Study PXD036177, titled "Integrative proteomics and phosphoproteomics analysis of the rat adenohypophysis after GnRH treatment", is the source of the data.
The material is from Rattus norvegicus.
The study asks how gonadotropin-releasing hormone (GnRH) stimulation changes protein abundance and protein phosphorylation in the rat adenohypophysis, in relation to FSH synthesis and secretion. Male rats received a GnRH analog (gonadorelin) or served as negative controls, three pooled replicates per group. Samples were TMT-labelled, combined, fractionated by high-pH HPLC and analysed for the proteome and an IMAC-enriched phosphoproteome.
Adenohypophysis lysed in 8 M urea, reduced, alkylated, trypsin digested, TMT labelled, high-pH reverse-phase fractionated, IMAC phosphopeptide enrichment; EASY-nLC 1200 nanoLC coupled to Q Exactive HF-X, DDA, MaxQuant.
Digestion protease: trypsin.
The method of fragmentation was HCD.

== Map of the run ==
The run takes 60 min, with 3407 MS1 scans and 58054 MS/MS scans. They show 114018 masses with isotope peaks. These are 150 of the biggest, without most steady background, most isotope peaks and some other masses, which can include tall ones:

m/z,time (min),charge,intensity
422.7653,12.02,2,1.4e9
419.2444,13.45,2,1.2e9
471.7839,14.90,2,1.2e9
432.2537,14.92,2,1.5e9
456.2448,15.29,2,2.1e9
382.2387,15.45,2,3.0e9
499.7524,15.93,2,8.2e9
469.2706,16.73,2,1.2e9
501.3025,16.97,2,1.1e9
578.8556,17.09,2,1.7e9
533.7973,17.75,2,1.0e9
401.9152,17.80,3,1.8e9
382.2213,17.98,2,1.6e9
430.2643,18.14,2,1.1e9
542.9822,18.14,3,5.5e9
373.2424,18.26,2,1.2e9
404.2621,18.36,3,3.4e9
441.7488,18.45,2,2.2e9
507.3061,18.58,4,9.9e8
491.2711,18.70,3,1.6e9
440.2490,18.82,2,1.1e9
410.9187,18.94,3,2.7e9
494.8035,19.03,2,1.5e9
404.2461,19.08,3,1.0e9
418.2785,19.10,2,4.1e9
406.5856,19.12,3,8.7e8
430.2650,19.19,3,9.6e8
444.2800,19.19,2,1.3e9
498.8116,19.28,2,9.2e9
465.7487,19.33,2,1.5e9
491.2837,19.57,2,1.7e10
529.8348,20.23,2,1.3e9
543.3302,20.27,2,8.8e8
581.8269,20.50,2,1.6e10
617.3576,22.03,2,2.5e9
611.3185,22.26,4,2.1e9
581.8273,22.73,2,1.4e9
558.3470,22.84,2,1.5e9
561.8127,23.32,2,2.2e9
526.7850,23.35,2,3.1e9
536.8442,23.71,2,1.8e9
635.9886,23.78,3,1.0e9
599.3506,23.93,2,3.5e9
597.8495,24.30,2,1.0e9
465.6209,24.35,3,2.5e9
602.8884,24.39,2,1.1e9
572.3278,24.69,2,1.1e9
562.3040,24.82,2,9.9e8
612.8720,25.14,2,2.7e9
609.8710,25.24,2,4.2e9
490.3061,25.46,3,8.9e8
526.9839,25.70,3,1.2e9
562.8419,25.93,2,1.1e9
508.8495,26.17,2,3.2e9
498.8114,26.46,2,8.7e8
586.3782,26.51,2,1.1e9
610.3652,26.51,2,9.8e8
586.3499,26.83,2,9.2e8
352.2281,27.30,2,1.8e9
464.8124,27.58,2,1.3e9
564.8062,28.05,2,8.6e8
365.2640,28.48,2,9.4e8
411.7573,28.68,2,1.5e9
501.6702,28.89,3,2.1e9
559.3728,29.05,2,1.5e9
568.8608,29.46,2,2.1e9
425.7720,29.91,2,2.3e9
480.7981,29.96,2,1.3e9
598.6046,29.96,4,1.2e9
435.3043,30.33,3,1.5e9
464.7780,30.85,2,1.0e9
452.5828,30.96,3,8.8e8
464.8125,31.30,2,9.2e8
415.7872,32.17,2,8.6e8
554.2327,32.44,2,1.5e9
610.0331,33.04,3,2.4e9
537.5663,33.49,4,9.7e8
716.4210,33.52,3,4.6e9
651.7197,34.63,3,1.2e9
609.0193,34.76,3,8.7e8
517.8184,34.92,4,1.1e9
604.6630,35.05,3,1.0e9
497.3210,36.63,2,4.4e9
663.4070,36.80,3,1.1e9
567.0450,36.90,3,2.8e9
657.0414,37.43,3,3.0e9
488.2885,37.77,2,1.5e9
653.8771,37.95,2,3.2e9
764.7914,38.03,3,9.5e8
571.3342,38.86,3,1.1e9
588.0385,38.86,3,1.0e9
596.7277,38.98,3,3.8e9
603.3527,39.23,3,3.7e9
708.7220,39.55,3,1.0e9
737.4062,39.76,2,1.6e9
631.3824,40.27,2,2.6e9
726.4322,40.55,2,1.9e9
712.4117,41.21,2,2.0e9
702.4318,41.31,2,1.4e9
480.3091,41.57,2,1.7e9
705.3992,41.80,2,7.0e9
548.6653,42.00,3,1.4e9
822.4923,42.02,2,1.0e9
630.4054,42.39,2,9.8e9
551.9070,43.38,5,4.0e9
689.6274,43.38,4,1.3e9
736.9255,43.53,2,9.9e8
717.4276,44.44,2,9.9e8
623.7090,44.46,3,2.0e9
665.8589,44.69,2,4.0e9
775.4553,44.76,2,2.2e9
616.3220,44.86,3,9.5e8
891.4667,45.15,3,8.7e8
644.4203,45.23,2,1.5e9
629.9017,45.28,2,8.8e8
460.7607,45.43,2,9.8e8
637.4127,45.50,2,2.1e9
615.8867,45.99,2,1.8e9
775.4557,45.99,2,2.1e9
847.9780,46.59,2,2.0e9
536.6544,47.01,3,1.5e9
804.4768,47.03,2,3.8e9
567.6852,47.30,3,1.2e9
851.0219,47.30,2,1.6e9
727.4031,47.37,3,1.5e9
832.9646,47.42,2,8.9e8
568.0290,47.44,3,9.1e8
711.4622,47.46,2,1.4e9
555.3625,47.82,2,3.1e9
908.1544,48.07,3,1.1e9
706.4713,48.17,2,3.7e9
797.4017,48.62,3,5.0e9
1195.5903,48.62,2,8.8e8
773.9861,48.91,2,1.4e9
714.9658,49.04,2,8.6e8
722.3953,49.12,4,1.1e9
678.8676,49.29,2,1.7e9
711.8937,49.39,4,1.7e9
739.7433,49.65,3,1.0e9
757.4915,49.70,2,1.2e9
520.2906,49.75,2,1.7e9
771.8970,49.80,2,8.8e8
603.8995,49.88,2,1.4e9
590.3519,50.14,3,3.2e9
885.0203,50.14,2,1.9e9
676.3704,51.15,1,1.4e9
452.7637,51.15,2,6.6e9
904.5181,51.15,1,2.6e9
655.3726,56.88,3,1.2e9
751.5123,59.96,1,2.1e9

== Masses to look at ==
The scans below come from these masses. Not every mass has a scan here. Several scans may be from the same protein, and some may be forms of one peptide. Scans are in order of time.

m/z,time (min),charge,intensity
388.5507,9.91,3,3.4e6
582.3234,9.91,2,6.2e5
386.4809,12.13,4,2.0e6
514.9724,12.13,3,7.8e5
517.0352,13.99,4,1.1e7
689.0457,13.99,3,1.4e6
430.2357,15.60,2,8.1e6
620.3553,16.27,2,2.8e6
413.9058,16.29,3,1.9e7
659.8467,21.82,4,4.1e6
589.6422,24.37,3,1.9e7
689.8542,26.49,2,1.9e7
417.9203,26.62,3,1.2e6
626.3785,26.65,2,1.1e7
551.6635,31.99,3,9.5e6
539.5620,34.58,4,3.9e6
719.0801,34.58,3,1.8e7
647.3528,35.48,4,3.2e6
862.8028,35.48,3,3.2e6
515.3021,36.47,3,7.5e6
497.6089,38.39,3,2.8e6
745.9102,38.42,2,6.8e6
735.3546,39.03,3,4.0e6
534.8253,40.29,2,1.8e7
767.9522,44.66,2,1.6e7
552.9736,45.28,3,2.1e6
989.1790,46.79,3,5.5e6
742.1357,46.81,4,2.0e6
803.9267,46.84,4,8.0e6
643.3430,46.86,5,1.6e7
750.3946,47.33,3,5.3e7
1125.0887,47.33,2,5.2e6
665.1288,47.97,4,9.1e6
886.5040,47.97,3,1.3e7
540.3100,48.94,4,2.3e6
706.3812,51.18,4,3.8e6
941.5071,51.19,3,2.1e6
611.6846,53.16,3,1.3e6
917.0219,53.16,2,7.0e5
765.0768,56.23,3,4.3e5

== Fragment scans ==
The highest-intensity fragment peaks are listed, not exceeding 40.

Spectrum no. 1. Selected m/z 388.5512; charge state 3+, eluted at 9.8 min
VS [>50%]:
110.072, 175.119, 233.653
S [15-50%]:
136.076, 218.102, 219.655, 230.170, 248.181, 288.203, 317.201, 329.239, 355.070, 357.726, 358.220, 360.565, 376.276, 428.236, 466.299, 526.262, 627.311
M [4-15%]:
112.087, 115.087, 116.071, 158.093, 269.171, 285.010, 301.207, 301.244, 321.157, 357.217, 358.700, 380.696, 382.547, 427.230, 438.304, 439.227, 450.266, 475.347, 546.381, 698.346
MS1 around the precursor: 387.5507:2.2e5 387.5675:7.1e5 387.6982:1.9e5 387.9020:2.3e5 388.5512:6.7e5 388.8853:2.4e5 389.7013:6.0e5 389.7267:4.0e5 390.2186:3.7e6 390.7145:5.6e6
Assignments: y1 = 175.119, y3 = 439.227, y4 = 526.262, y5 = 627.311, y6 = 698.346, b1 = 329.239, b2 = 466.299, b2²⁺ = 233.653, b3²⁺ = 269.171, y1-NH3 = 158.093, y2-NH3 = 321.157, a1 = 301.244, a2 = 438.304, precursor-H2O³⁺ = 382.547, imm. H = 110.072, imm. R-NH3 = 112.087, imm. Y = 136.076, intact tag = 230.170
Best hit: [TMT6plex]-VHATSTYR
Confidence: confident
Source protein: Polyadenylate-binding protein-interacting protein 1 (Paip1, A0A0G2JVP5)

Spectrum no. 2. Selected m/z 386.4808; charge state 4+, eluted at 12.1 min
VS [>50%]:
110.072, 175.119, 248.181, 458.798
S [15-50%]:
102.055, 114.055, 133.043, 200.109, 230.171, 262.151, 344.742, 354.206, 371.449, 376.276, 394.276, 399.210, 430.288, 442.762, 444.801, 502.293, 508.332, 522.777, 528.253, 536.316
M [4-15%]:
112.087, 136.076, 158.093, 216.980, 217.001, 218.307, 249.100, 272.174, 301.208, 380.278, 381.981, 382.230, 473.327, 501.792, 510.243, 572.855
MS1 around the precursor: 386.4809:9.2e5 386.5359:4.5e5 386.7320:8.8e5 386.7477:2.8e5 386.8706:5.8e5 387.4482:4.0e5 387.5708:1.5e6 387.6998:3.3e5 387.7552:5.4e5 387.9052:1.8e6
Assignments: y1 = 175.119, y2 = 262.151, y3 = 399.210, y3²⁺ = 200.109, y4 = 528.253, b2²⁺ = 344.742, b3²⁺ = 394.276, b4²⁺ = 458.798, b5²⁺ = 508.332, b6²⁺ = 572.855, y1-NH3 = 158.093, y4-H2O = 510.243, precursor-H2O⁴⁺ = 381.981, imm. E = 102.055, imm. H = 110.072, imm. R-NH3 = 112.087, intact tag = 230.171, precursor-H2O⁴⁺ 13C = 382.230
Best hit: [TMT6plex]-K[TMT6plex]TVEVEHSR
Confidence: confident
Source protein: Golgin A3 (Golga3, D3ZLD5)

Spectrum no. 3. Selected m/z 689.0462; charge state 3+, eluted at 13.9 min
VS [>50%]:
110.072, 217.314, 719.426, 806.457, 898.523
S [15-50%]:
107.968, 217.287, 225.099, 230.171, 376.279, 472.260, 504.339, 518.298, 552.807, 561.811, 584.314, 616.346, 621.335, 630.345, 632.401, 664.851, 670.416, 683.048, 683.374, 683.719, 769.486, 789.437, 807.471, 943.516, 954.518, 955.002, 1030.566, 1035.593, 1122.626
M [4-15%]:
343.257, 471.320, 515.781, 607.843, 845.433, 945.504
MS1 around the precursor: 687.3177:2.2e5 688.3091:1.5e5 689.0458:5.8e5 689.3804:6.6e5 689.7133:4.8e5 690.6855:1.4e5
Assignments: y1 = 376.279, y2 = 504.339, y3 = 632.401, y4 = 719.426, y5 = 806.457, y6 = 943.516, y6²⁺ = 472.260, y7 = 1030.566, y7²⁺ = 515.781, y8²⁺ = 584.314, b1 = 343.257, b2 = 471.320, b4 = 670.416, b5 = 769.486, b6 = 898.523, b7 = 1035.593, b7²⁺ = 518.298, b8 = 1122.626, b8²⁺ = 561.811, b9²⁺ = 630.345, b13²⁺ = 845.433, y5-NH3 = 789.437, b8-H2O²⁺ = 552.807, b9-H2O²⁺ = 621.335, b10-H2O²⁺ = 664.851, precursor-H2O³⁺ = 683.048, precursor-NH3³⁺ = 683.374, int(HS) = 225.099, imm. H = 110.072, intact tag = 230.171
Best hit: [TMT6plex]-LQAQVEHSHSSQQK[TMT6plex]
Confidence: confident
Source protein: Golgin A3 (Golga3, D3ZLD5)

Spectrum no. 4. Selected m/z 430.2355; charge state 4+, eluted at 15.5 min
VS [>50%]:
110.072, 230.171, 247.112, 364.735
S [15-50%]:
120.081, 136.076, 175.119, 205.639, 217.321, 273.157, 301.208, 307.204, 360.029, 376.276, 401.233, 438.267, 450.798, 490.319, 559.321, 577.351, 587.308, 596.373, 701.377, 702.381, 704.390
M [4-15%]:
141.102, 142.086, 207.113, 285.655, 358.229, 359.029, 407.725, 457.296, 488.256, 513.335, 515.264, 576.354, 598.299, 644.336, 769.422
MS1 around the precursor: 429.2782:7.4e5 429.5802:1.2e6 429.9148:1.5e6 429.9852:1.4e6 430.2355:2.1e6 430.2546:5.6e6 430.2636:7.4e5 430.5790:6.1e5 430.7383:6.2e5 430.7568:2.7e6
Assignments: y1 = 376.276, y2 = 490.319, y3 = 577.351, b1 = 301.208, b2 = 438.267, b5 = 769.422, b7-H2O²⁺ = 488.256, imm. H = 110.072, imm. F = 120.081, imm. Y = 136.076, intact tag = 230.171
Best hit: [TMT6plex]-AHPAYHSFSNK[TMT6plex] as its M+1 isotope
Confidence: probable
Source protein: Conserved oligomeric Golgi complex subunit 2 (Cog2, A6KJ08)

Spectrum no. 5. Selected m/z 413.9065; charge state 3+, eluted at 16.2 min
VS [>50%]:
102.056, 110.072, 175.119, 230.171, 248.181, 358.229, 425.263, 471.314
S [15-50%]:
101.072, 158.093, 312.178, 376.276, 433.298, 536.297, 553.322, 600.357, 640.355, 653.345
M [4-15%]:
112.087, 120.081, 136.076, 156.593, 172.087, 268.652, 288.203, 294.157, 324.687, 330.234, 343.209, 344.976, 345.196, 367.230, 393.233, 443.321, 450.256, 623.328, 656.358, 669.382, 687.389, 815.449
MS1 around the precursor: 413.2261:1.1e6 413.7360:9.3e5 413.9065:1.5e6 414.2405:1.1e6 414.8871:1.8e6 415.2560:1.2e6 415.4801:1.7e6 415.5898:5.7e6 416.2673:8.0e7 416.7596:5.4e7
Assignments: y1 = 175.119, y2 = 312.178, y2²⁺ = 156.593, y3 = 425.263, y4 = 553.322, y5 = 640.355, b1 = 358.229, b2 = 471.314, b3 = 600.357, b4 = 687.389, b5 = 815.449, y1-NH3 = 158.093, y4-NH3 = 536.297, y4-NH3²⁺ = 268.652, y5-NH3 = 623.328, b4-H2O = 669.382, a1 = 330.234, a2 = 443.321, imm. Q = 101.072, imm. E = 102.056, imm. H = 110.072, imm. R-NH3 = 112.087, intact tag = 230.171
Best hit: [TMT6plex]-QLESQLHR
Confidence: confident
Source protein: Utrophin (Utrn, G3V7L1) (or a close relative)

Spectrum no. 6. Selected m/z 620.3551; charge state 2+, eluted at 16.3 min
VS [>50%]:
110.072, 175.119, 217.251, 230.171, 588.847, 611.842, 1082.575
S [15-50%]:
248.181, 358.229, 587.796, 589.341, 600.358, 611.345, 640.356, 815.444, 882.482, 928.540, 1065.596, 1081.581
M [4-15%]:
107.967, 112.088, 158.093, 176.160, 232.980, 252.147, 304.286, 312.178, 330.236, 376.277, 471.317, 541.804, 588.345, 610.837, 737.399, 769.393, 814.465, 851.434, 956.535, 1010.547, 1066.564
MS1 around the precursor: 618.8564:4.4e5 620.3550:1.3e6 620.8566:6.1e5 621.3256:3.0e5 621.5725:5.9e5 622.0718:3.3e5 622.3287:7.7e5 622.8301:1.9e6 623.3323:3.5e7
Same neutral mass as scan 5, at another charge and at about the same time. Shared peaks include scan 5's b1, b2, b3, b5, y1, y2 and y5.
Assignments: y1 = 175.119, y2 = 312.178, y5 = 640.356, y6 = 769.393, y7 = 882.482, b1 = 358.229, b2 = 471.317, b3 = 600.358, b5 = 815.444, b6 = 928.540, b7 = 1065.596, y1-NH3 = 158.093, a1 = 330.236, precursor-H2O²⁺ = 611.345, precursor-NH3²⁺ = 611.842, imm. H = 110.072, imm. R-NH3 = 112.088, intact tag = 230.171
Best hit: [TMT6plex]-QLESQLHR
Confidence: confident
Source protein: Utrophin (Utrn, G3V7L1) (or a close relative)

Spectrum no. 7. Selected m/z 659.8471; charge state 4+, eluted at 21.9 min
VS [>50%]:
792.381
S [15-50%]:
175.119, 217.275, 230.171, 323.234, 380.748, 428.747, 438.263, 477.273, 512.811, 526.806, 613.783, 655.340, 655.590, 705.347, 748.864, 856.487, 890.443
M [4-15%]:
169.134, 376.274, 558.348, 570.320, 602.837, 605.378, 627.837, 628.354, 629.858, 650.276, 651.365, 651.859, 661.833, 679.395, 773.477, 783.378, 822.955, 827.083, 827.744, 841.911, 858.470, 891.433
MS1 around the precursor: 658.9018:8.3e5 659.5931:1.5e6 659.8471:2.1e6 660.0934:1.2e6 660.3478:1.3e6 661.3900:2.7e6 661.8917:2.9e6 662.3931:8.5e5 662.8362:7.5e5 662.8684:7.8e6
Assignments: y1 = 175.119, y3²⁺ = 323.234, y4²⁺ = 380.748, y5²⁺ = 438.263, y10²⁺ = 661.833, y11²⁺ = 705.347, y12²⁺ = 748.864, y13²⁺ = 792.381, y14²⁺ = 841.911, y15²⁺ = 890.443, b6 = 856.487, b6²⁺ = 428.747, b7²⁺ = 477.273, b8²⁺ = 526.806, b9²⁺ = 570.320, precursor-NH3⁴⁺ = 655.340, intact tag = 230.171, precursor-NH3⁴⁺ 13C = 655.590
Best hit: [TMT6plex]-RSPATNPVSSSGGMSDDDK[TMT6plex]IR as its M+1 isotope
Confidence: confident
Source protein: Conserved oligomeric Golgi complex subunit 2 (Cog2, A6KJ08)

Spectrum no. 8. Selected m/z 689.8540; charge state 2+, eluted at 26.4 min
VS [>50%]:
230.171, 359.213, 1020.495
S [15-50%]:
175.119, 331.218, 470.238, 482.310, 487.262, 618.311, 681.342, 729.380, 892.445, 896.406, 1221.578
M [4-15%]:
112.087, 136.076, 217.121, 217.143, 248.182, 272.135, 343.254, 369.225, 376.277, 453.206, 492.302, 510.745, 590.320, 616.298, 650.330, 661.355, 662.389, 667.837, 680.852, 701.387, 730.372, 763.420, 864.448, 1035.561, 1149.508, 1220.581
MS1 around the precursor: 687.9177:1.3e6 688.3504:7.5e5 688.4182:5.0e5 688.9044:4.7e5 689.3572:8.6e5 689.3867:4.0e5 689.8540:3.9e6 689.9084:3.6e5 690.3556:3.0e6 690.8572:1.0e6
Assignments: y1 = 175.119, y4 = 487.262, y5 = 650.330, y8 = 1020.495, b1 = 359.213, b3 = 616.298, b4 = 729.380, b5 = 892.445, y2-NH3 = 272.135, y4-NH3 = 470.238, a1 = 331.218, a4 = 701.387, a5 = 864.448, precursor-H2O²⁺ = 680.852, precursor-NH3²⁺ = 681.342, imm. R-NH3 = 112.087, imm. Y = 136.076, intact tag = 230.171
Best hit: [TMT6plex]-EPC[Carbamidomethyl]LYPTNR
Confidence: confident
Source protein: G-protein coupled receptor-associated sorting protein 1 (Gprasp1, Q920R4)

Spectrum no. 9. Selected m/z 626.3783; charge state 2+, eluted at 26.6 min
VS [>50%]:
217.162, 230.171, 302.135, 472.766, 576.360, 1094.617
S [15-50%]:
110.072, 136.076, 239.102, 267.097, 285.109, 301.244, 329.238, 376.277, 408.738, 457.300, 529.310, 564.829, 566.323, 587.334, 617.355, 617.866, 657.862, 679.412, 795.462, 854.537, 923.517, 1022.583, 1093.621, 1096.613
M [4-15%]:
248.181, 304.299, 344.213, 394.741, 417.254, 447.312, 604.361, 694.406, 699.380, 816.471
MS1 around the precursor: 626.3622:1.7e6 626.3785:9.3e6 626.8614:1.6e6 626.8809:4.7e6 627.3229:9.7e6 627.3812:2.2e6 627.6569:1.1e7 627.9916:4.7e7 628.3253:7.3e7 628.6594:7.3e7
Assignments: y1 = 376.277, y4 = 694.406, y5 = 795.462, y6 = 923.517, b1 = 329.238, b2 = 457.300, a1 = 301.244, precursor-NH3²⁺ = 617.866, intact tag = 230.171
Best hit: [TMT6plex]-VQTGNFK[TMT6plex]
Confidence: confident
Source protein: Utrophin (Utrn, G3V7L1)

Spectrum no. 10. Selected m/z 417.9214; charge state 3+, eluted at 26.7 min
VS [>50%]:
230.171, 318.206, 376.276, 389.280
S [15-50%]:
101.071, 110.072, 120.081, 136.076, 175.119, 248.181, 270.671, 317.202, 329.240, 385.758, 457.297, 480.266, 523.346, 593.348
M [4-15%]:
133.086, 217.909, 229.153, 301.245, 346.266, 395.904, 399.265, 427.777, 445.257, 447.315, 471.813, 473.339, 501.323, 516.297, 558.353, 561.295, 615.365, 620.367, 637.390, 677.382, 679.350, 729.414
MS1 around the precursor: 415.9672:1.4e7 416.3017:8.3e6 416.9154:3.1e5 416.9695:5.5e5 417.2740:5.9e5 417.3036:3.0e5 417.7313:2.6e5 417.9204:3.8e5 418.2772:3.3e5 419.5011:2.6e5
Same neutral mass as scan 9, at another charge and at about the same time. Recurring here: scan 9's b1, b2 and y1.
Assignments: y1 = 376.276, y2 = 523.346, y3 = 637.390, b1 = 329.240, b2 = 457.297, b3 = 558.353, b4 = 615.365, b5 = 729.414, y3-NH3 = 620.367, y4-NH3 = 677.382, a1 = 301.245, imm. Q = 101.071, imm. F = 120.081, intact tag = 230.171
Best hit: [TMT6plex]-VQTGNFK[TMT6plex]
Confidence: confident
Source protein: Utrophin (Utrn, G3V7L1)

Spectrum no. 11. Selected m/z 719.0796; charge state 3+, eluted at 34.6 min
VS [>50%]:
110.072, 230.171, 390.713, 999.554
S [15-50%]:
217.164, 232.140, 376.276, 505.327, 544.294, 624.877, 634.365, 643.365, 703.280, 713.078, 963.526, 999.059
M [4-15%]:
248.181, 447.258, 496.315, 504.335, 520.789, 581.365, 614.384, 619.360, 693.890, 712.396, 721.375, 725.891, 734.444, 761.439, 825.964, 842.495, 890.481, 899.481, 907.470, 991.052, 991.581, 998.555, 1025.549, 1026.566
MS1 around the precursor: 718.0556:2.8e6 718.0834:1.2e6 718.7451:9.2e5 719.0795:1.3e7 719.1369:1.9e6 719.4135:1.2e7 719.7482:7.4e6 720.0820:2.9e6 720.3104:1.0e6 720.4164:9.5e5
Assignments: y1 = 376.276, y2 = 505.327, y3 = 634.365, y4²⁺ = 496.315, y6²⁺ = 581.365, y7²⁺ = 624.877, b5 = 721.375, b7 = 907.470, b11²⁺ = 761.439, b12²⁺ = 825.964, b13²⁺ = 890.481, precursor-H2O³⁺ = 713.078, intact tag = 230.171
Best hit: [TMT6plex]-GGTFESVSGIK[TMT6plex]EEK[TMT6plex]
Confidence: confident
Source protein: G-protein coupled receptor-associated sorting protein 1 (Gprasp1, Q920R4)
Apparently also in the isolation window: [TMT6plex]-GGAEVHIFAPDVPQM[Oxidation]HVIDHTK[TMT6plex] (4+), giving b4 = 544.294, y3 = 614.384, b5 = 643.365, y5 = 842.495

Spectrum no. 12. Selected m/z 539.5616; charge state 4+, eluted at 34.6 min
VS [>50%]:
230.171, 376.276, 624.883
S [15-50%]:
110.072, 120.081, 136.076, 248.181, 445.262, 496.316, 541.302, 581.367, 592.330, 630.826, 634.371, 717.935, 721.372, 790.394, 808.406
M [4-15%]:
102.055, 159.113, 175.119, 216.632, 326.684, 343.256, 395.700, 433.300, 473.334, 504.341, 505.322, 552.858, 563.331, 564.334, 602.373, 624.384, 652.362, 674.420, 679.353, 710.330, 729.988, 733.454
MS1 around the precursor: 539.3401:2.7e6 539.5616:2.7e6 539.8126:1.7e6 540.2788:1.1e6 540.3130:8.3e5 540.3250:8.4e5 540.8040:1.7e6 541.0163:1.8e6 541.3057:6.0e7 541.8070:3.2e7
The same neutral mass as scan 11, at another charge and at about the same time. Shared peaks include that scan's b5, y1, y2, y3, y4²⁺, y6²⁺ and y7²⁺.
Assignments: y1 = 376.276, y2 = 505.322, y3 = 634.371, y4²⁺ = 496.316, y5²⁺ = 552.858, y6²⁺ = 581.367, y7²⁺ = 624.883, y8²⁺ = 674.420, y9²⁺ = 717.935, b3 = 445.262, b4 = 592.330, b5 = 721.372, b6 = 808.406, b6-H2O = 790.394, a4 = 564.334, imm. E = 102.055, imm. F = 120.081, intact tag = 230.171
Best hit: [TMT6plex]-GGTFESVSGIK[TMT6plex]EEK[TMT6plex]
Confidence: confident
Source protein: G-protein coupled receptor-associated sorting protein 1 (Gprasp1, Q920R4)

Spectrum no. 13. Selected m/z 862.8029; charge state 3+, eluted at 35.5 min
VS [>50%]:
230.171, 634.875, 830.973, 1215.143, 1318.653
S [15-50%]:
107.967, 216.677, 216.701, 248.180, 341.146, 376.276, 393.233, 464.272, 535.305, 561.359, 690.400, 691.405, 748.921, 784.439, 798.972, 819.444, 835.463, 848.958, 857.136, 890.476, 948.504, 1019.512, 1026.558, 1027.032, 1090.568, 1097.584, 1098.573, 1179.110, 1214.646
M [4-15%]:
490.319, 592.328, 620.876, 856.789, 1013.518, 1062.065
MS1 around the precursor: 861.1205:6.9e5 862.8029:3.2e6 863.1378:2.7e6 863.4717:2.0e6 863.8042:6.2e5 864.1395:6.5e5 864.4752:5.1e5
Assignments: y1 = 376.276, y2 = 490.319, y3 = 561.359, y4 = 690.400, y5 = 819.444, y6 = 890.476, y7 = 1019.512, y8 = 1090.568, y10 = 1318.653, y13²⁺ = 948.504, y15²⁺ = 1026.558, y16²⁺ = 1062.065, y17²⁺ = 1097.584, b1 = 393.233, b2 = 464.272, b3 = 535.305, b4 = 592.328, b5 = 691.405, b8²⁺ = 634.875, b10²⁺ = 748.921, b11²⁺ = 784.439, b12²⁺ = 848.958, b15²⁺ = 1013.518, precursor-H2O³⁺ = 856.789, precursor-NH3³⁺ = 857.136, intact tag = 230.171
Best hit: [TMT6plex]-YAAGVGYK[TMT6plex]PMAEAEEANK[TMT6plex]
Confidence: confident
Source protein: G-protein coupled receptor-associated sorting protein 1 (Gprasp1, Q920R4)

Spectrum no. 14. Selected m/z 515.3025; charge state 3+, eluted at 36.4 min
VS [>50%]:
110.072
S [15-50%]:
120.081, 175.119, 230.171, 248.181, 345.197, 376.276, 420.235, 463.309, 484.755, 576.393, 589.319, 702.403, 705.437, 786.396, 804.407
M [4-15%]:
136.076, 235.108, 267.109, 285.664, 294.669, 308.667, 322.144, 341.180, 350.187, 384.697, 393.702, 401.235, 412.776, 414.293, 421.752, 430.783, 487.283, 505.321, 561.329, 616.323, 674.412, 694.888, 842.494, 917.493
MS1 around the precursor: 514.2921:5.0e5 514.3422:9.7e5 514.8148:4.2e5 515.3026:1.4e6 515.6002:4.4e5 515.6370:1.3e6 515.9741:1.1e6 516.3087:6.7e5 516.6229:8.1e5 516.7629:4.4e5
Assignments: y1 = 376.276, y2 = 463.309, y3 = 576.393, y4 = 705.437, y5 = 842.494, y5²⁺ = 421.752, b1 = 345.197, b3 = 589.319, b4 = 702.403, b5²⁺ = 420.235, b6²⁺ = 484.755, a3 = 561.329, a4 = 674.412, int(HE) = 267.109, imm. H = 110.072, imm. F = 120.081, intact tag = 230.171
Best hit: [TMT6plex]-DPFIHEISK[TMT6plex]
Confidence: confident
Source protein: G-protein coupled receptor-associated sorting protein 1 (Gprasp1, Q920R4)

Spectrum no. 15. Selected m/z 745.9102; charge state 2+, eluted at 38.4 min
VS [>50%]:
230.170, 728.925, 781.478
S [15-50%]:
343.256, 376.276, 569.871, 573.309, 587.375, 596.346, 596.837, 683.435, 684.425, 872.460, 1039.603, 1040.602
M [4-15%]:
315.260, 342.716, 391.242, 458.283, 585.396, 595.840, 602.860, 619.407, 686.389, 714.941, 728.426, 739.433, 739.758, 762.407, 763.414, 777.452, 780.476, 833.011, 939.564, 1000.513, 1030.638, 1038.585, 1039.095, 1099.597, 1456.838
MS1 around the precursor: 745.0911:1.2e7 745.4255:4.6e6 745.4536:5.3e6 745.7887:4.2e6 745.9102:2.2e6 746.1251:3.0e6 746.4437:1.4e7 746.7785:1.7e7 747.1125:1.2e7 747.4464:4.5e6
Assignments: y1 = 376.276, y4 = 762.407, b1 = 343.256, a1 = 315.260, intact tag = 230.170
Best hit: [TMT6plex]-IAWEC[Carbamidomethyl]PEK[TMT6plex]
Confidence: probable
Source protein: (E3-independent) E2 ubiquitin-conjugating enzyme (Ube2o, A0A8I6A0W6)
Apparently also in the isolation window: [TMT6plex]-IDDIADGAVK[TMT6plex]PPPNK[TMT6plex] (3+), giving b2 = 458.283, b3 = 573.309, y3 = 587.375, y4 = 684.425, b4 = 686.389, y5 = 781.478, b6 = 872.460, b8 = 1000.513, b10 = 1456.838

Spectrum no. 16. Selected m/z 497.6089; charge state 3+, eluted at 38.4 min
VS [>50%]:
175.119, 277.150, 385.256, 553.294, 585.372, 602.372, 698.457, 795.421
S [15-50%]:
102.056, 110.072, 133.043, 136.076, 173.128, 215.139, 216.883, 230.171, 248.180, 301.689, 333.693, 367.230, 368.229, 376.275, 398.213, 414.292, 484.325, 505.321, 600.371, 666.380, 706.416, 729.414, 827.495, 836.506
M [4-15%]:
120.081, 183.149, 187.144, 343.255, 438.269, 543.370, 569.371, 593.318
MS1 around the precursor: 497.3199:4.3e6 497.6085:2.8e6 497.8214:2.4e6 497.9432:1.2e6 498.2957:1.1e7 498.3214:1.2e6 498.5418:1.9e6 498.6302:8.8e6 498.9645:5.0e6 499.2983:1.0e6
Assignments: y1 = 376.275, y2 = 505.321, y3 = 602.372, y3²⁺ = 301.689, b1 = 343.255, b2 = 414.292, b3 = 600.371, b4 = 729.414, imm. E = 102.056, imm. C(cam) = 133.043, intact tag = 230.171
Best hit: [TMT6plex]-IAWEC[Carbamidomethyl]PEK[TMT6plex]
Confidence: confident
Source protein: (E3-independent) E2 ubiquitin-conjugating enzyme (Ube2o, A0A8I6A0W6)
Apparently also in the isolation window: [TMT6plex]-HADLEITVPIR (3+), giving y1 = 175.119, y3 = 385.256, b2 = 438.269, y4 = 484.325, b3 = 553.294, y5 = 585.372, b4 = 666.380, y6 = 698.457, b5 = 795.421, y7 = 827.495

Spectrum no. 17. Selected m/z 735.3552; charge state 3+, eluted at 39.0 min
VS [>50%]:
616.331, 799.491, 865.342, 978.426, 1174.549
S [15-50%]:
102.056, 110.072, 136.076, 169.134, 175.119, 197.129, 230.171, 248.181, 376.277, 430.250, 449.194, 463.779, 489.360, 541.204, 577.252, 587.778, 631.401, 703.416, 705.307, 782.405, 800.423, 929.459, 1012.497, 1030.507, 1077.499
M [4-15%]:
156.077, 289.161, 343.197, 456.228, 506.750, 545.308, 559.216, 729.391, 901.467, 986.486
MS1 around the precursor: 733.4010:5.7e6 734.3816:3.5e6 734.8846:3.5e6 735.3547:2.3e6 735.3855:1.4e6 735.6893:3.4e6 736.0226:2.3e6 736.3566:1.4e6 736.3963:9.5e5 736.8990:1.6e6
Assignments: y1 = 175.119, y3 = 289.161, y4 = 449.194, y5 = 577.252, y6 = 705.307, y7 = 865.342, y8 = 978.426, y9 = 1077.499, y10 = 1174.549, y10²⁺ = 587.778, b2 = 430.250, b3 = 616.331, b5 = 800.423, b6 = 929.459, b7 = 1030.507, b5-H2O = 782.405, b7-H2O = 1012.497, a6 = 901.467, int(PV-CO) = 169.134, int(PV) = 197.129, imm. E = 102.056, intact tag = 230.171
Best hit: [TMT6plex]-AEWPSETPVLC[Carbamidomethyl]QQC[Carbamidomethyl]GGR
Confidence: confident
Source protein: (E3-independent) E2 ubiquitin-conjugating enzyme (Ube2o, A0A8I6A0W6)

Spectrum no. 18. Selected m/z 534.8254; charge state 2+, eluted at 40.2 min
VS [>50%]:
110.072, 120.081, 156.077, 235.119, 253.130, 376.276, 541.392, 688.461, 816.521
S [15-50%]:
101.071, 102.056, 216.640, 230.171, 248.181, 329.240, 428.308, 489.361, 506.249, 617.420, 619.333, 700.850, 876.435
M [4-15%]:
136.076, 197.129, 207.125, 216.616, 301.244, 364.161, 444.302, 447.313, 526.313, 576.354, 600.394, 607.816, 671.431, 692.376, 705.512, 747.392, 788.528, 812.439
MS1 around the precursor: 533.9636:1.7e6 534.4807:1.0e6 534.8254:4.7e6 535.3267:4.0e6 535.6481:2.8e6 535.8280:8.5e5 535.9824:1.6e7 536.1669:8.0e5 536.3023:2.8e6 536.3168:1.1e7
Assignments: y1 = 156.077, y2 = 253.130, b1 = 329.240, b2 = 428.308, b3 = 541.392, b4 = 688.461, b5 = 816.521, y2-H2O = 235.119, y3-NH3 = 364.161, a1 = 301.244, a5 = 788.528, precursor-NH3²⁺ = 526.313, imm. Q = 101.071, imm. H = 110.072, imm. F = 120.081, intact tag = 230.171
Best hit: [TMT6plex]-VVIFQPH
Confidence: confident
Source protein: Poly [ADP-ribose] polymerase (Parp14, F1LZ05)

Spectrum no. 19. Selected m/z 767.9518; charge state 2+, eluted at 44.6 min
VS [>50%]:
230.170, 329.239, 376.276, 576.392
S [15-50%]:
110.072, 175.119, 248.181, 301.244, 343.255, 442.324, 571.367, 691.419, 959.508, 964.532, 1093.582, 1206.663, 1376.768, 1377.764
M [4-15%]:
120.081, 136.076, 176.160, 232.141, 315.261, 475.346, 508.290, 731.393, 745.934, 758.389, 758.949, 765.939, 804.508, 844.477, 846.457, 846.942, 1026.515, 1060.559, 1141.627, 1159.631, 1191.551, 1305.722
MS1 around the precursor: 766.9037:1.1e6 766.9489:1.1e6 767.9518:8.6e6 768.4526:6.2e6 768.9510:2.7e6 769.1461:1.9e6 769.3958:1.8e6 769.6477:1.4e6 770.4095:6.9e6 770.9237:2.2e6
Assignments: y1 = 376.276, y2 = 475.346, y3 = 576.392, y4 = 691.419, y5 = 804.508, y6 = 964.532, y7 = 1093.582, y8 = 1206.663, b1 = 329.239, b2 = 442.324, b3 = 571.367, b4 = 731.393, b5 = 844.477, b6 = 959.508, b7 = 1060.559, b8 = 1159.631, b8-H2O = 1141.627, a1 = 301.244, precursor-H2O²⁺ = 758.949, intact tag = 230.170
Best hit: [TMT6plex]-VLEC[Carbamidomethyl]LDTVK[TMT6plex]
Confidence: confident
Source protein: Poly [ADP-ribose] polymerase (Parp14, F1LZ05)

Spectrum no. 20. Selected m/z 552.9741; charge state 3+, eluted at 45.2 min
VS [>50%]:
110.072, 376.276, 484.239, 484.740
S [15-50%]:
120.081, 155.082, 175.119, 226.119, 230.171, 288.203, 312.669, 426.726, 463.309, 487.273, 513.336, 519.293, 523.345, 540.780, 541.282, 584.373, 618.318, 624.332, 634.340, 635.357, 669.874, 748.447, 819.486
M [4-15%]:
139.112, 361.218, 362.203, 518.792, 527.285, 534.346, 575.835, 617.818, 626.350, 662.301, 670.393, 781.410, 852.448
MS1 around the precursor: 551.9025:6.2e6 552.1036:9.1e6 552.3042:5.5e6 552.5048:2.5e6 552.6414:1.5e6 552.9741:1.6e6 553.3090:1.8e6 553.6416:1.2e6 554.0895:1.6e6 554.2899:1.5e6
Assignments: y1 = 376.276, y2 = 463.309, y3 = 534.346, b4 = 634.340, b5 = 781.410, b6 = 852.448, imm. F = 120.081, intact tag = 230.171
Best hit: [TMT6plex]-FAADFAAEAASK[TMT6plex]
Confidence: confident
Source protein: Ubiquitin associated and SH3 domain containing, B (Ubash3b, A0A8I5YC04)

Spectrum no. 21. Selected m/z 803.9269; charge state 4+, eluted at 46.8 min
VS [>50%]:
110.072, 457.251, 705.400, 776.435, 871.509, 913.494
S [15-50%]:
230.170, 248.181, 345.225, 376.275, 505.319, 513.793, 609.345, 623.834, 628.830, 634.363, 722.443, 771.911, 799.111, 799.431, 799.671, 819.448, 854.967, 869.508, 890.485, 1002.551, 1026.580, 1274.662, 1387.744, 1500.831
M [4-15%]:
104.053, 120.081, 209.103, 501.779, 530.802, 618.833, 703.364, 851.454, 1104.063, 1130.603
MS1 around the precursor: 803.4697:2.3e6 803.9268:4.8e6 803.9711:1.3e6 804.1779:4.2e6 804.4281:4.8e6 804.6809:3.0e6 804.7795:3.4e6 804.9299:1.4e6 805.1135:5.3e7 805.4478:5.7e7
Assignments: y3 = 345.225, y7²⁺ = 530.802, y9²⁺ = 623.834, y13²⁺ = 851.454, y17²⁺ = 1104.063, b4 = 722.443, b5 = 869.508, b8²⁺ = 618.833, precursor-NH3⁴⁺ = 799.671, imm. H = 110.072, imm. F = 120.081, intact tag = 230.170
Best hit: [TMT6plex]-HLEIFHTEFQNLLDADK[TMT6plex]NEDLGR
Confidence: probable
Source protein: Cullin-1 (Cul1, A0A8I5Y0H0)

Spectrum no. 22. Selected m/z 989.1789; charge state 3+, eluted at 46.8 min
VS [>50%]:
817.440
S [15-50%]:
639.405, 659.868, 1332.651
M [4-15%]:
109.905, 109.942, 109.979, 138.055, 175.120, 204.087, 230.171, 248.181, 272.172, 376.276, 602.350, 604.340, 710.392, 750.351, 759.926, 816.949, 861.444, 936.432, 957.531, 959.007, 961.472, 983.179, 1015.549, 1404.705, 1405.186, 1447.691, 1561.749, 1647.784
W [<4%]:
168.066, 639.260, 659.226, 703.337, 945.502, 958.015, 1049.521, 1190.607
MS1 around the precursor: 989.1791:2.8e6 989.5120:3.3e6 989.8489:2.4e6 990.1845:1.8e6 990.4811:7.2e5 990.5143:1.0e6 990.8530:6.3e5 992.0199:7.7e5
Assignments: y1 = 175.120, y2 = 272.172, y6 = 750.351, y7 = 936.432, y8 = 1049.521, y10 = 1332.651, y11 = 1447.691, y13 = 1647.784, b7²⁺ = 602.350, b8²⁺ = 659.868, b9²⁺ = 710.392, b10²⁺ = 759.926, b11²⁺ = 817.440, b13²⁺ = 959.007, b14²⁺ = 1015.549, precursor-H2O³⁺ = 983.179, intact tag = 230.171
Best hit: [TMT6plex]-STLGEK[TMT6plex]EDTVDPWLWSNNYPR
Confidence: confident
Source protein: G-protein coupled receptor-associated sorting protein 1 (Gprasp1, Q920R4)

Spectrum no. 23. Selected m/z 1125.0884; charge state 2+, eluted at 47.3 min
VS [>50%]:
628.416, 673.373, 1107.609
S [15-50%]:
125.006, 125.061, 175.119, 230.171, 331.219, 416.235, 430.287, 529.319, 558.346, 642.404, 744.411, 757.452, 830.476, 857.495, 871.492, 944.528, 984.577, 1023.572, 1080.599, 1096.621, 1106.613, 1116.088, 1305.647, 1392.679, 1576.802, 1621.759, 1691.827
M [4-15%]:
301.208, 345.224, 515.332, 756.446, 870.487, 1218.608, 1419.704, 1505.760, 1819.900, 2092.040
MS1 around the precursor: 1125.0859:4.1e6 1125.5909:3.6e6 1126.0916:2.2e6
Assignments: y1 = 175.119, y3 = 345.224, y5 = 515.332, y6 = 628.416, y8 = 830.476, y11 = 1218.608, y12 = 1305.647, y13 = 1392.679, y14 = 1505.760, y15 = 1576.802, y16 = 1691.827, y17 = 1819.900, b1 = 331.219, b2 = 430.287, b3 = 558.346, b4 = 673.373, b5 = 744.411, b6 = 857.495, b7 = 944.528, b11 = 1419.704, b13 = 1621.759, precursor-H2O²⁺ = 1116.088, intact tag = 230.171
Best hit: [TMT6plex]-TVQDALSSMQESDIAVVAR
Confidence: confident
Source protein: Apolipoprotein C-III (Apoc3, A0ABK0LZU0)

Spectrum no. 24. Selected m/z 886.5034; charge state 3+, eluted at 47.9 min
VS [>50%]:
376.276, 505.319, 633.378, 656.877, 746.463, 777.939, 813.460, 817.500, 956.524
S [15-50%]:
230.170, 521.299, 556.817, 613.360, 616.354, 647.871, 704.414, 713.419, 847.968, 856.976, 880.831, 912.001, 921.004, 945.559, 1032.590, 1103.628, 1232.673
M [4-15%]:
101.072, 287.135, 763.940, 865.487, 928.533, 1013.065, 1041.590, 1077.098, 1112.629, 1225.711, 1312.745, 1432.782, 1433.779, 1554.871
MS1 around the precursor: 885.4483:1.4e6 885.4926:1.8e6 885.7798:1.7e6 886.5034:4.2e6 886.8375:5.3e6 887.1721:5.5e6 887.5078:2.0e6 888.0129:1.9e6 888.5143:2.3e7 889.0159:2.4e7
Assignments: y1 = 376.276, y2 = 505.319, y3 = 633.378, y4 = 746.463, y5 = 817.500, y6 = 945.559, y7 = 1032.590, y8 = 1103.628, y9 = 1232.673, y11 = 1432.782, b7 = 1041.590, b7²⁺ = 521.299, b8 = 1112.629, b8²⁺ = 556.817, b9 = 1225.711, b9²⁺ = 613.360, b10 = 1312.745, b10²⁺ = 656.877, b11²⁺ = 713.419, b12 = 1554.871, b12²⁺ = 777.939, b13²⁺ = 813.460, b14²⁺ = 856.976, b15²⁺ = 921.004, b16²⁺ = 956.524, b17²⁺ = 1013.065, b18²⁺ = 1077.098, y3-NH3 = 616.354, y6-NH3 = 928.533, b10-H2O²⁺ = 647.871, b11-H2O²⁺ = 704.414, b14-H2O²⁺ = 847.968, b15-H2O²⁺ = 912.001, precursor-NH3³⁺ = 880.831, int(ASQ) = 287.135, imm. Q = 101.072, intact tag = 230.170, y11 13C = 1433.779
Best hit: [TMT6plex]-RLEGQVEALSLEASQALQEK[TMT6plex]
Confidence: confident
Source protein: Golgin A3 (Golga3, D3ZLD5)

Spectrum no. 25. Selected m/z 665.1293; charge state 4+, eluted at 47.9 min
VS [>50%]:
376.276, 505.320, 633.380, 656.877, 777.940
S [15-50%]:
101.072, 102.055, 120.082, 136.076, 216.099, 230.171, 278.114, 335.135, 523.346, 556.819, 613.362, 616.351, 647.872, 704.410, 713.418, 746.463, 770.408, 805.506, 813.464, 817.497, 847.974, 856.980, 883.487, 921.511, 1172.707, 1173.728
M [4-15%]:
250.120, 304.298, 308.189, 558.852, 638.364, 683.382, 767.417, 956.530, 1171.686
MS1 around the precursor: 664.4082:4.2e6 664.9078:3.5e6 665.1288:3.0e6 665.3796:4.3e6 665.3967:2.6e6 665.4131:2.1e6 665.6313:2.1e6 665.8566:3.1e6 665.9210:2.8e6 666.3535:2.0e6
The same neutral mass as scan 24, in a different charge state and at about the same time. Recurring here: that scan's b12²⁺, b14²⁺, b16²⁺, y1, y2, y3, y4 and y5.
Assignments: y1 = 376.276, y2 = 505.320, y3 = 633.380, y4 = 746.463, y5 = 817.497, b8²⁺ = 556.819, b9²⁺ = 613.362, b10²⁺ = 656.877, b11²⁺ = 713.418, b12²⁺ = 777.940, b14²⁺ = 856.980, b16²⁺ = 956.530, y3-NH3 = 616.351, y3-H2O²⁺ = 308.189, b10-H2O²⁺ = 647.872, b11-H2O²⁺ = 704.410, b14-H2O²⁺ = 847.974, int(SQ) = 216.099, imm. Q = 101.072, imm. E = 102.055, intact tag = 230.171
Best hit: [TMT6plex]-RLEGQVEALSLEASQALQEK[TMT6plex]
Confidence: confident
Source protein: Golgin A3 (Golga3, D3ZLD5)

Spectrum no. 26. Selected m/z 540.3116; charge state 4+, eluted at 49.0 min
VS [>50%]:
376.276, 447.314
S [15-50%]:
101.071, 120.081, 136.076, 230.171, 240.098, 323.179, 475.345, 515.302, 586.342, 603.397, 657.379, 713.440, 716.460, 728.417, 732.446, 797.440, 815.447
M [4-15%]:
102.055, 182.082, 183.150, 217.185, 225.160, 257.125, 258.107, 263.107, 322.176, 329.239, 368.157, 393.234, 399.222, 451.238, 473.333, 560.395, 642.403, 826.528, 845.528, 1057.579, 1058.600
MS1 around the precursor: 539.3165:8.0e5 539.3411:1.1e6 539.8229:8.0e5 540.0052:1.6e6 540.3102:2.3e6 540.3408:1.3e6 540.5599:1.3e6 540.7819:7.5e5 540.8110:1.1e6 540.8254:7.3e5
Assignments: y1 = 376.276, y2 = 475.345, y3 = 603.397, y4 = 732.446, y5 = 845.528, b1 = 329.239, b3 = 515.302, b4 = 586.342, b5 = 657.379, b6 = 728.417, b7 = 815.447, b9 = 1057.579, b7-H2O = 797.440, int(EQ-H2O) = 240.098, int(QQ) = 257.125, int(EQ) = 258.107, imm. Q = 101.071, imm. E = 102.055, intact tag = 230.171
Best hit: [TMT6plex]-VADAAASLEQQLEQVK[TMT6plex]
Confidence: confident
Source protein: Golgin A3 (Golga3, D3ZLD5)

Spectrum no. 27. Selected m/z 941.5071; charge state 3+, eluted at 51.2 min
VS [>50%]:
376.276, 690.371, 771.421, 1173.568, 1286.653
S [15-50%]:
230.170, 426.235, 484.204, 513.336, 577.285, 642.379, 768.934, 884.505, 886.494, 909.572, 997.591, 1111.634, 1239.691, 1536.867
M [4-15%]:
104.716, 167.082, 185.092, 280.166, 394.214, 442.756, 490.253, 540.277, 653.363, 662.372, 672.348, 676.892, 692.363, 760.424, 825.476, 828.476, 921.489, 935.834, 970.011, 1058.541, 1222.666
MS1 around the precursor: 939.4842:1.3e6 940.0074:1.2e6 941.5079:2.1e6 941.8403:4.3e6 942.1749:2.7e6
Assignments: y1 = 376.276, y2 = 513.336, y3 = 642.379, y4 = 771.421, y5 = 884.505, y5²⁺ = 442.756, y6 = 997.591, y7 = 1111.634, y8 = 1239.691, y9²⁺ = 676.892, y11 = 1536.867, y11²⁺ = 768.934, y12²⁺ = 825.476, b2 = 490.253, b3 = 577.285, b4 = 690.371, b6 = 886.494, b8 = 1058.541, b9 = 1173.568, b10 = 1286.653, y8-NH3 = 1222.666, y11-NH3²⁺ = 760.424, a4 = 662.372, precursor-NH3³⁺ = 935.834, int(PS-H2O) = 167.082, int(PS) = 185.092, int(PSLQ) = 426.235, int(PVGDD) = 484.204, int(PSLQN) = 540.277, int(PSLQNL) = 653.363, intact tag = 230.170
Best hit: [TMT6plex]-MESLPVGDDLPSLQNLLEEHK[TMT6plex]
Confidence: confident
Source protein: Utrophin (Utrn, G3V7L1)

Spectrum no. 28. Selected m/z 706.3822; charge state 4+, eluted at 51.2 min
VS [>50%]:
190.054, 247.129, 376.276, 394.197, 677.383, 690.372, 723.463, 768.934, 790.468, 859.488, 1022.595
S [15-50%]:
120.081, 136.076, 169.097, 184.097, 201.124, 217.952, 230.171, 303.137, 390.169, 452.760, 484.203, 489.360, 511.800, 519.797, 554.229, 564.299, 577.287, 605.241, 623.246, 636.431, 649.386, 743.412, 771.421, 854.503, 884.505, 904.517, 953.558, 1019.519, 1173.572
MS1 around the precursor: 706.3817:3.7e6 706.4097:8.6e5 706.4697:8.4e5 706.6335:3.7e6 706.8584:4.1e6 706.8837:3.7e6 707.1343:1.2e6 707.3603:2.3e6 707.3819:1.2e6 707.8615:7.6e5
The same neutral mass as scan 27, in a different charge state and at about the same time. Recurring here: scan 27's b3, b4, b9, y1, y4, y5 and y11²⁺.
Assignments: y1 = 376.276, y4 = 771.421, y5 = 884.505, y11²⁺ = 768.934, b3 = 577.287, b4 = 690.372, b9 = 1173.572, int(PVGDD) = 484.203, intact tag = 230.171
Best hit: [TMT6plex]-MESLPVGDDLPSLQNLLEEHK[TMT6plex]
Confidence: probable
Source protein: Utrophin (Utrn, G3V7L1)

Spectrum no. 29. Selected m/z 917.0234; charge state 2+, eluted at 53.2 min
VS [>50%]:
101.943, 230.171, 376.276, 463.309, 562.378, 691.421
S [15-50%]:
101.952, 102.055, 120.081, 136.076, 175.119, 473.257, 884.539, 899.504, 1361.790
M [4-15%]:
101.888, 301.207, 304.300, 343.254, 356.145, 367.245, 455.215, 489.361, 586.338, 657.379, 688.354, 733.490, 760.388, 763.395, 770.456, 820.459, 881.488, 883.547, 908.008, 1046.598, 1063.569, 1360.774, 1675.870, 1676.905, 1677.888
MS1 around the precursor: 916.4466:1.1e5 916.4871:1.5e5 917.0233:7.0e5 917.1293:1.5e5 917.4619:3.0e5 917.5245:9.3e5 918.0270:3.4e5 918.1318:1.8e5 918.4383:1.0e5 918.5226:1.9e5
Assignments: y1 = 175.119, y8 = 1063.569, y11 = 1360.774, b1 = 301.207, b3 = 473.257, b4 = 586.338, b5 = 657.379, b6 = 770.456, b7 = 883.547, b8 = 1046.598, precursor-H2O²⁺ = 908.008, imm. E = 102.055, imm. Y = 136.076, intact tag = 230.171
Best hit: [TMT6plex]-AGDIALLYLQEIER
Confidence: confident
Source protein: Tetratricopeptide repeat protein 7B (Ttc7b, A0A8I6A7F1)

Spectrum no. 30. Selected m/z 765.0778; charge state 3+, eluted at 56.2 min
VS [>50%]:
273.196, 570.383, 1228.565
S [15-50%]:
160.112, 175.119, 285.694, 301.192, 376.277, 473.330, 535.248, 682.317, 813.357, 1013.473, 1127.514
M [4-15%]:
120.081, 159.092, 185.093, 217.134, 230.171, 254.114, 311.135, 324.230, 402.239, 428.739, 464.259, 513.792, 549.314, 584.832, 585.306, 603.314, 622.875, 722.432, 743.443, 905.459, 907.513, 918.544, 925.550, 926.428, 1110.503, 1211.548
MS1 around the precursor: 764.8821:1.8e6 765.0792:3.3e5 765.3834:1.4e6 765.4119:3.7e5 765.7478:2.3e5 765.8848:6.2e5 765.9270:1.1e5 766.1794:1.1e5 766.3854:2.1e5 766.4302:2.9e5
Assignments: y1 = 376.277, y2 = 473.330, y3 = 570.383, y3²⁺ = 285.694, b2 = 185.093, b3-H2O = 254.114, b4-H2O = 311.135, int(PLL) = 324.230, imm. F = 120.081, imm. W = 159.092, intact tag = 230.171
Best hit: [Acetyl]-AASGPFPLLVEGSWGPDPPK[TMT6plex]
Confidence: probable
Source protein: Poly [ADP-ribose] polymerase (Parp14, F1LZ05)

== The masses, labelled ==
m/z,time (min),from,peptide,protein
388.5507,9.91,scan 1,[TMT6plex]-VHATSTYR,Paip1
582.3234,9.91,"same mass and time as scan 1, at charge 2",[TMT6plex]-VHATSTYR,Paip1
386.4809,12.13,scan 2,[TMT6plex]-K[TMT6plex]TVEVEHSR,Golga3
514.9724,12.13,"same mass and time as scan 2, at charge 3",[TMT6plex]-K[TMT6plex]TVEVEHSR,Golga3
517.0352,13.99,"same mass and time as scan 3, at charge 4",[TMT6plex]-LQAQVEHSHSSQQK[TMT6plex],Golga3
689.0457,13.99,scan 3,[TMT6plex]-LQAQVEHSHSSQQK[TMT6plex],Golga3
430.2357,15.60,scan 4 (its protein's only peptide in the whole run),[TMT6plex]-AHPAYHSFSNK[TMT6plex] as its M+1 isotope,Cog2 (rests on one peptide)
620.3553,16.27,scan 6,[TMT6plex]-QLESQLHR,Utrn (or a close relative)
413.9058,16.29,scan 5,[TMT6plex]-QLESQLHR,Utrn (or a close relative)
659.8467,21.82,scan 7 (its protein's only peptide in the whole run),[TMT6plex]-RSPATNPVSSSGGMSDDDK[TMT6plex]IR as its M+1 isotope,Cog2 (rests on one peptide)
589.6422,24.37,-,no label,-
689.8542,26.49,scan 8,[TMT6plex]-EPC[Carbamidomethyl]LYPTNR,Gprasp1
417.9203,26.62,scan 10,[TMT6plex]-VQTGNFK[TMT6plex],Utrn
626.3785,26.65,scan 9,[TMT6plex]-VQTGNFK[TMT6plex],Utrn
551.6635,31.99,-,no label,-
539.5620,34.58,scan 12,[TMT6plex]-GGTFESVSGIK[TMT6plex]EEK[TMT6plex],Gprasp1
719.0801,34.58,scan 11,[TMT6plex]-GGTFESVSGIK[TMT6plex]EEK[TMT6plex],Gprasp1
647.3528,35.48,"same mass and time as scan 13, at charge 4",[TMT6plex]-YAAGVGYK[TMT6plex]PMAEAEEANK[TMT6plex],Gprasp1
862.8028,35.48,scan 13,[TMT6plex]-YAAGVGYK[TMT6plex]PMAEAEEANK[TMT6plex],Gprasp1
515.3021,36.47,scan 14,[TMT6plex]-DPFIHEISK[TMT6plex],Gprasp1
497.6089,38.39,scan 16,[TMT6plex]-IAWEC[Carbamidomethyl]PEK[TMT6plex],Ube2o
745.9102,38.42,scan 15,[TMT6plex]-IAWEC[Carbamidomethyl]PEK[TMT6plex],Ube2o
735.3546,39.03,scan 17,[TMT6plex]-AEWPSETPVLC[Carbamidomethyl]QQC[Carbamidomethyl]GGR,Ube2o
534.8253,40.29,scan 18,[TMT6plex]-VVIFQPH,Parp14
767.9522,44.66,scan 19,[TMT6plex]-VLEC[Carbamidomethyl]LDTVK[TMT6plex],Parp14
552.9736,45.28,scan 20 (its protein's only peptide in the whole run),[TMT6plex]-FAADFAAEAASK[TMT6plex],Ubash3b (rests on one peptide)
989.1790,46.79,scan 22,[TMT6plex]-STLGEK[TMT6plex]EDTVDPWLWSNNYPR,Gprasp1
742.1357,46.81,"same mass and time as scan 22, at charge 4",[TMT6plex]-STLGEK[TMT6plex]EDTVDPWLWSNNYPR,Gprasp1
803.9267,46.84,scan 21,[TMT6plex]-HLEIFHTEFQNLLDADK[TMT6plex]NEDLGR,Cul1
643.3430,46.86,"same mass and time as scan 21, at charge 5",[TMT6plex]-HLEIFHTEFQNLLDADK[TMT6plex]NEDLGR,Cul1
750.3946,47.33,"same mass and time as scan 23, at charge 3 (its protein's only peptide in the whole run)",[TMT6plex]-TVQDALSSMQESDIAVVAR,Apoc3 (rests on one peptide)
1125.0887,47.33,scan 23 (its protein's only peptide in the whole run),[TMT6plex]-TVQDALSSMQESDIAVVAR,Apoc3 (rests on one peptide)
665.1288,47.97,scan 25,[TMT6plex]-RLEGQVEALSLEASQALQEK[TMT6plex],Golga3
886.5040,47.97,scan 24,[TMT6plex]-RLEGQVEALSLEASQALQEK[TMT6plex],Golga3
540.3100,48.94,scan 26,[TMT6plex]-VADAAASLEQQLEQVK[TMT6plex],Golga3
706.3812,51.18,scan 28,[TMT6plex]-MESLPVGDDLPSLQNLLEEHK[TMT6plex],Utrn
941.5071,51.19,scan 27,[TMT6plex]-MESLPVGDDLPSLQNLLEEHK[TMT6plex],Utrn
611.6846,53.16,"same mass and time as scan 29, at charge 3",[TMT6plex]-AGDIALLYLQEIER,Ttc7b
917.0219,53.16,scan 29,[TMT6plex]-AGDIALLYLQEIER,Ttc7b
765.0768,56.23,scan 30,[Acetyl]-AASGPFPLLVEGSWGPDPPK[TMT6plex],Parp14

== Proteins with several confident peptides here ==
- Scans 2, 3, 24, 25 and 26: 4 peptides of Golgin A3 (Golga3, D3ZLD5). These scans cover residues 412-431, 445-458, 683-698 and 891-899 of its 1487 residues.
- Scans 4 and 7: 2 peptides of Conserved oligomeric Golgi complex subunit 2 (Cog2, A6KJ08). These scans cover residues 369-379 and 664-684 of its 730 residues.
- Scans 5, 6, 9, 10, 27 and 28: 3 peptides of Utrophin (Utrn, G3V7L1). These scans cover residues 444-464, 555-561 and 3328-3335 of its 3419 residues. 1 of the peptides could also come from a close relative.
- Scans 8, 11, 12, 13, 14 and 22: 5 peptides of G-protein coupled receptor-associated sorting protein 1 (Gprasp1, Q920R4). These scans cover residues 652-669, 677-685, 690-710, 825-838 and 1117-1125 of its 1346 residues.
- Scans 15, 16 and 17: 2 peptides of (E3-independent) E2 ubiquitin-conjugating enzyme (Ube2o, A0A8I6A0W6). These scans cover residues 364-371 and 900-916 of its 1291 residues.
- Scans 18, 19 and 30: 3 peptides of Poly [ADP-ribose] polymerase (Parp14, F1LZ05). These scans cover residues 2-21, 716-724 and 1354-1360 of its 1787 residues.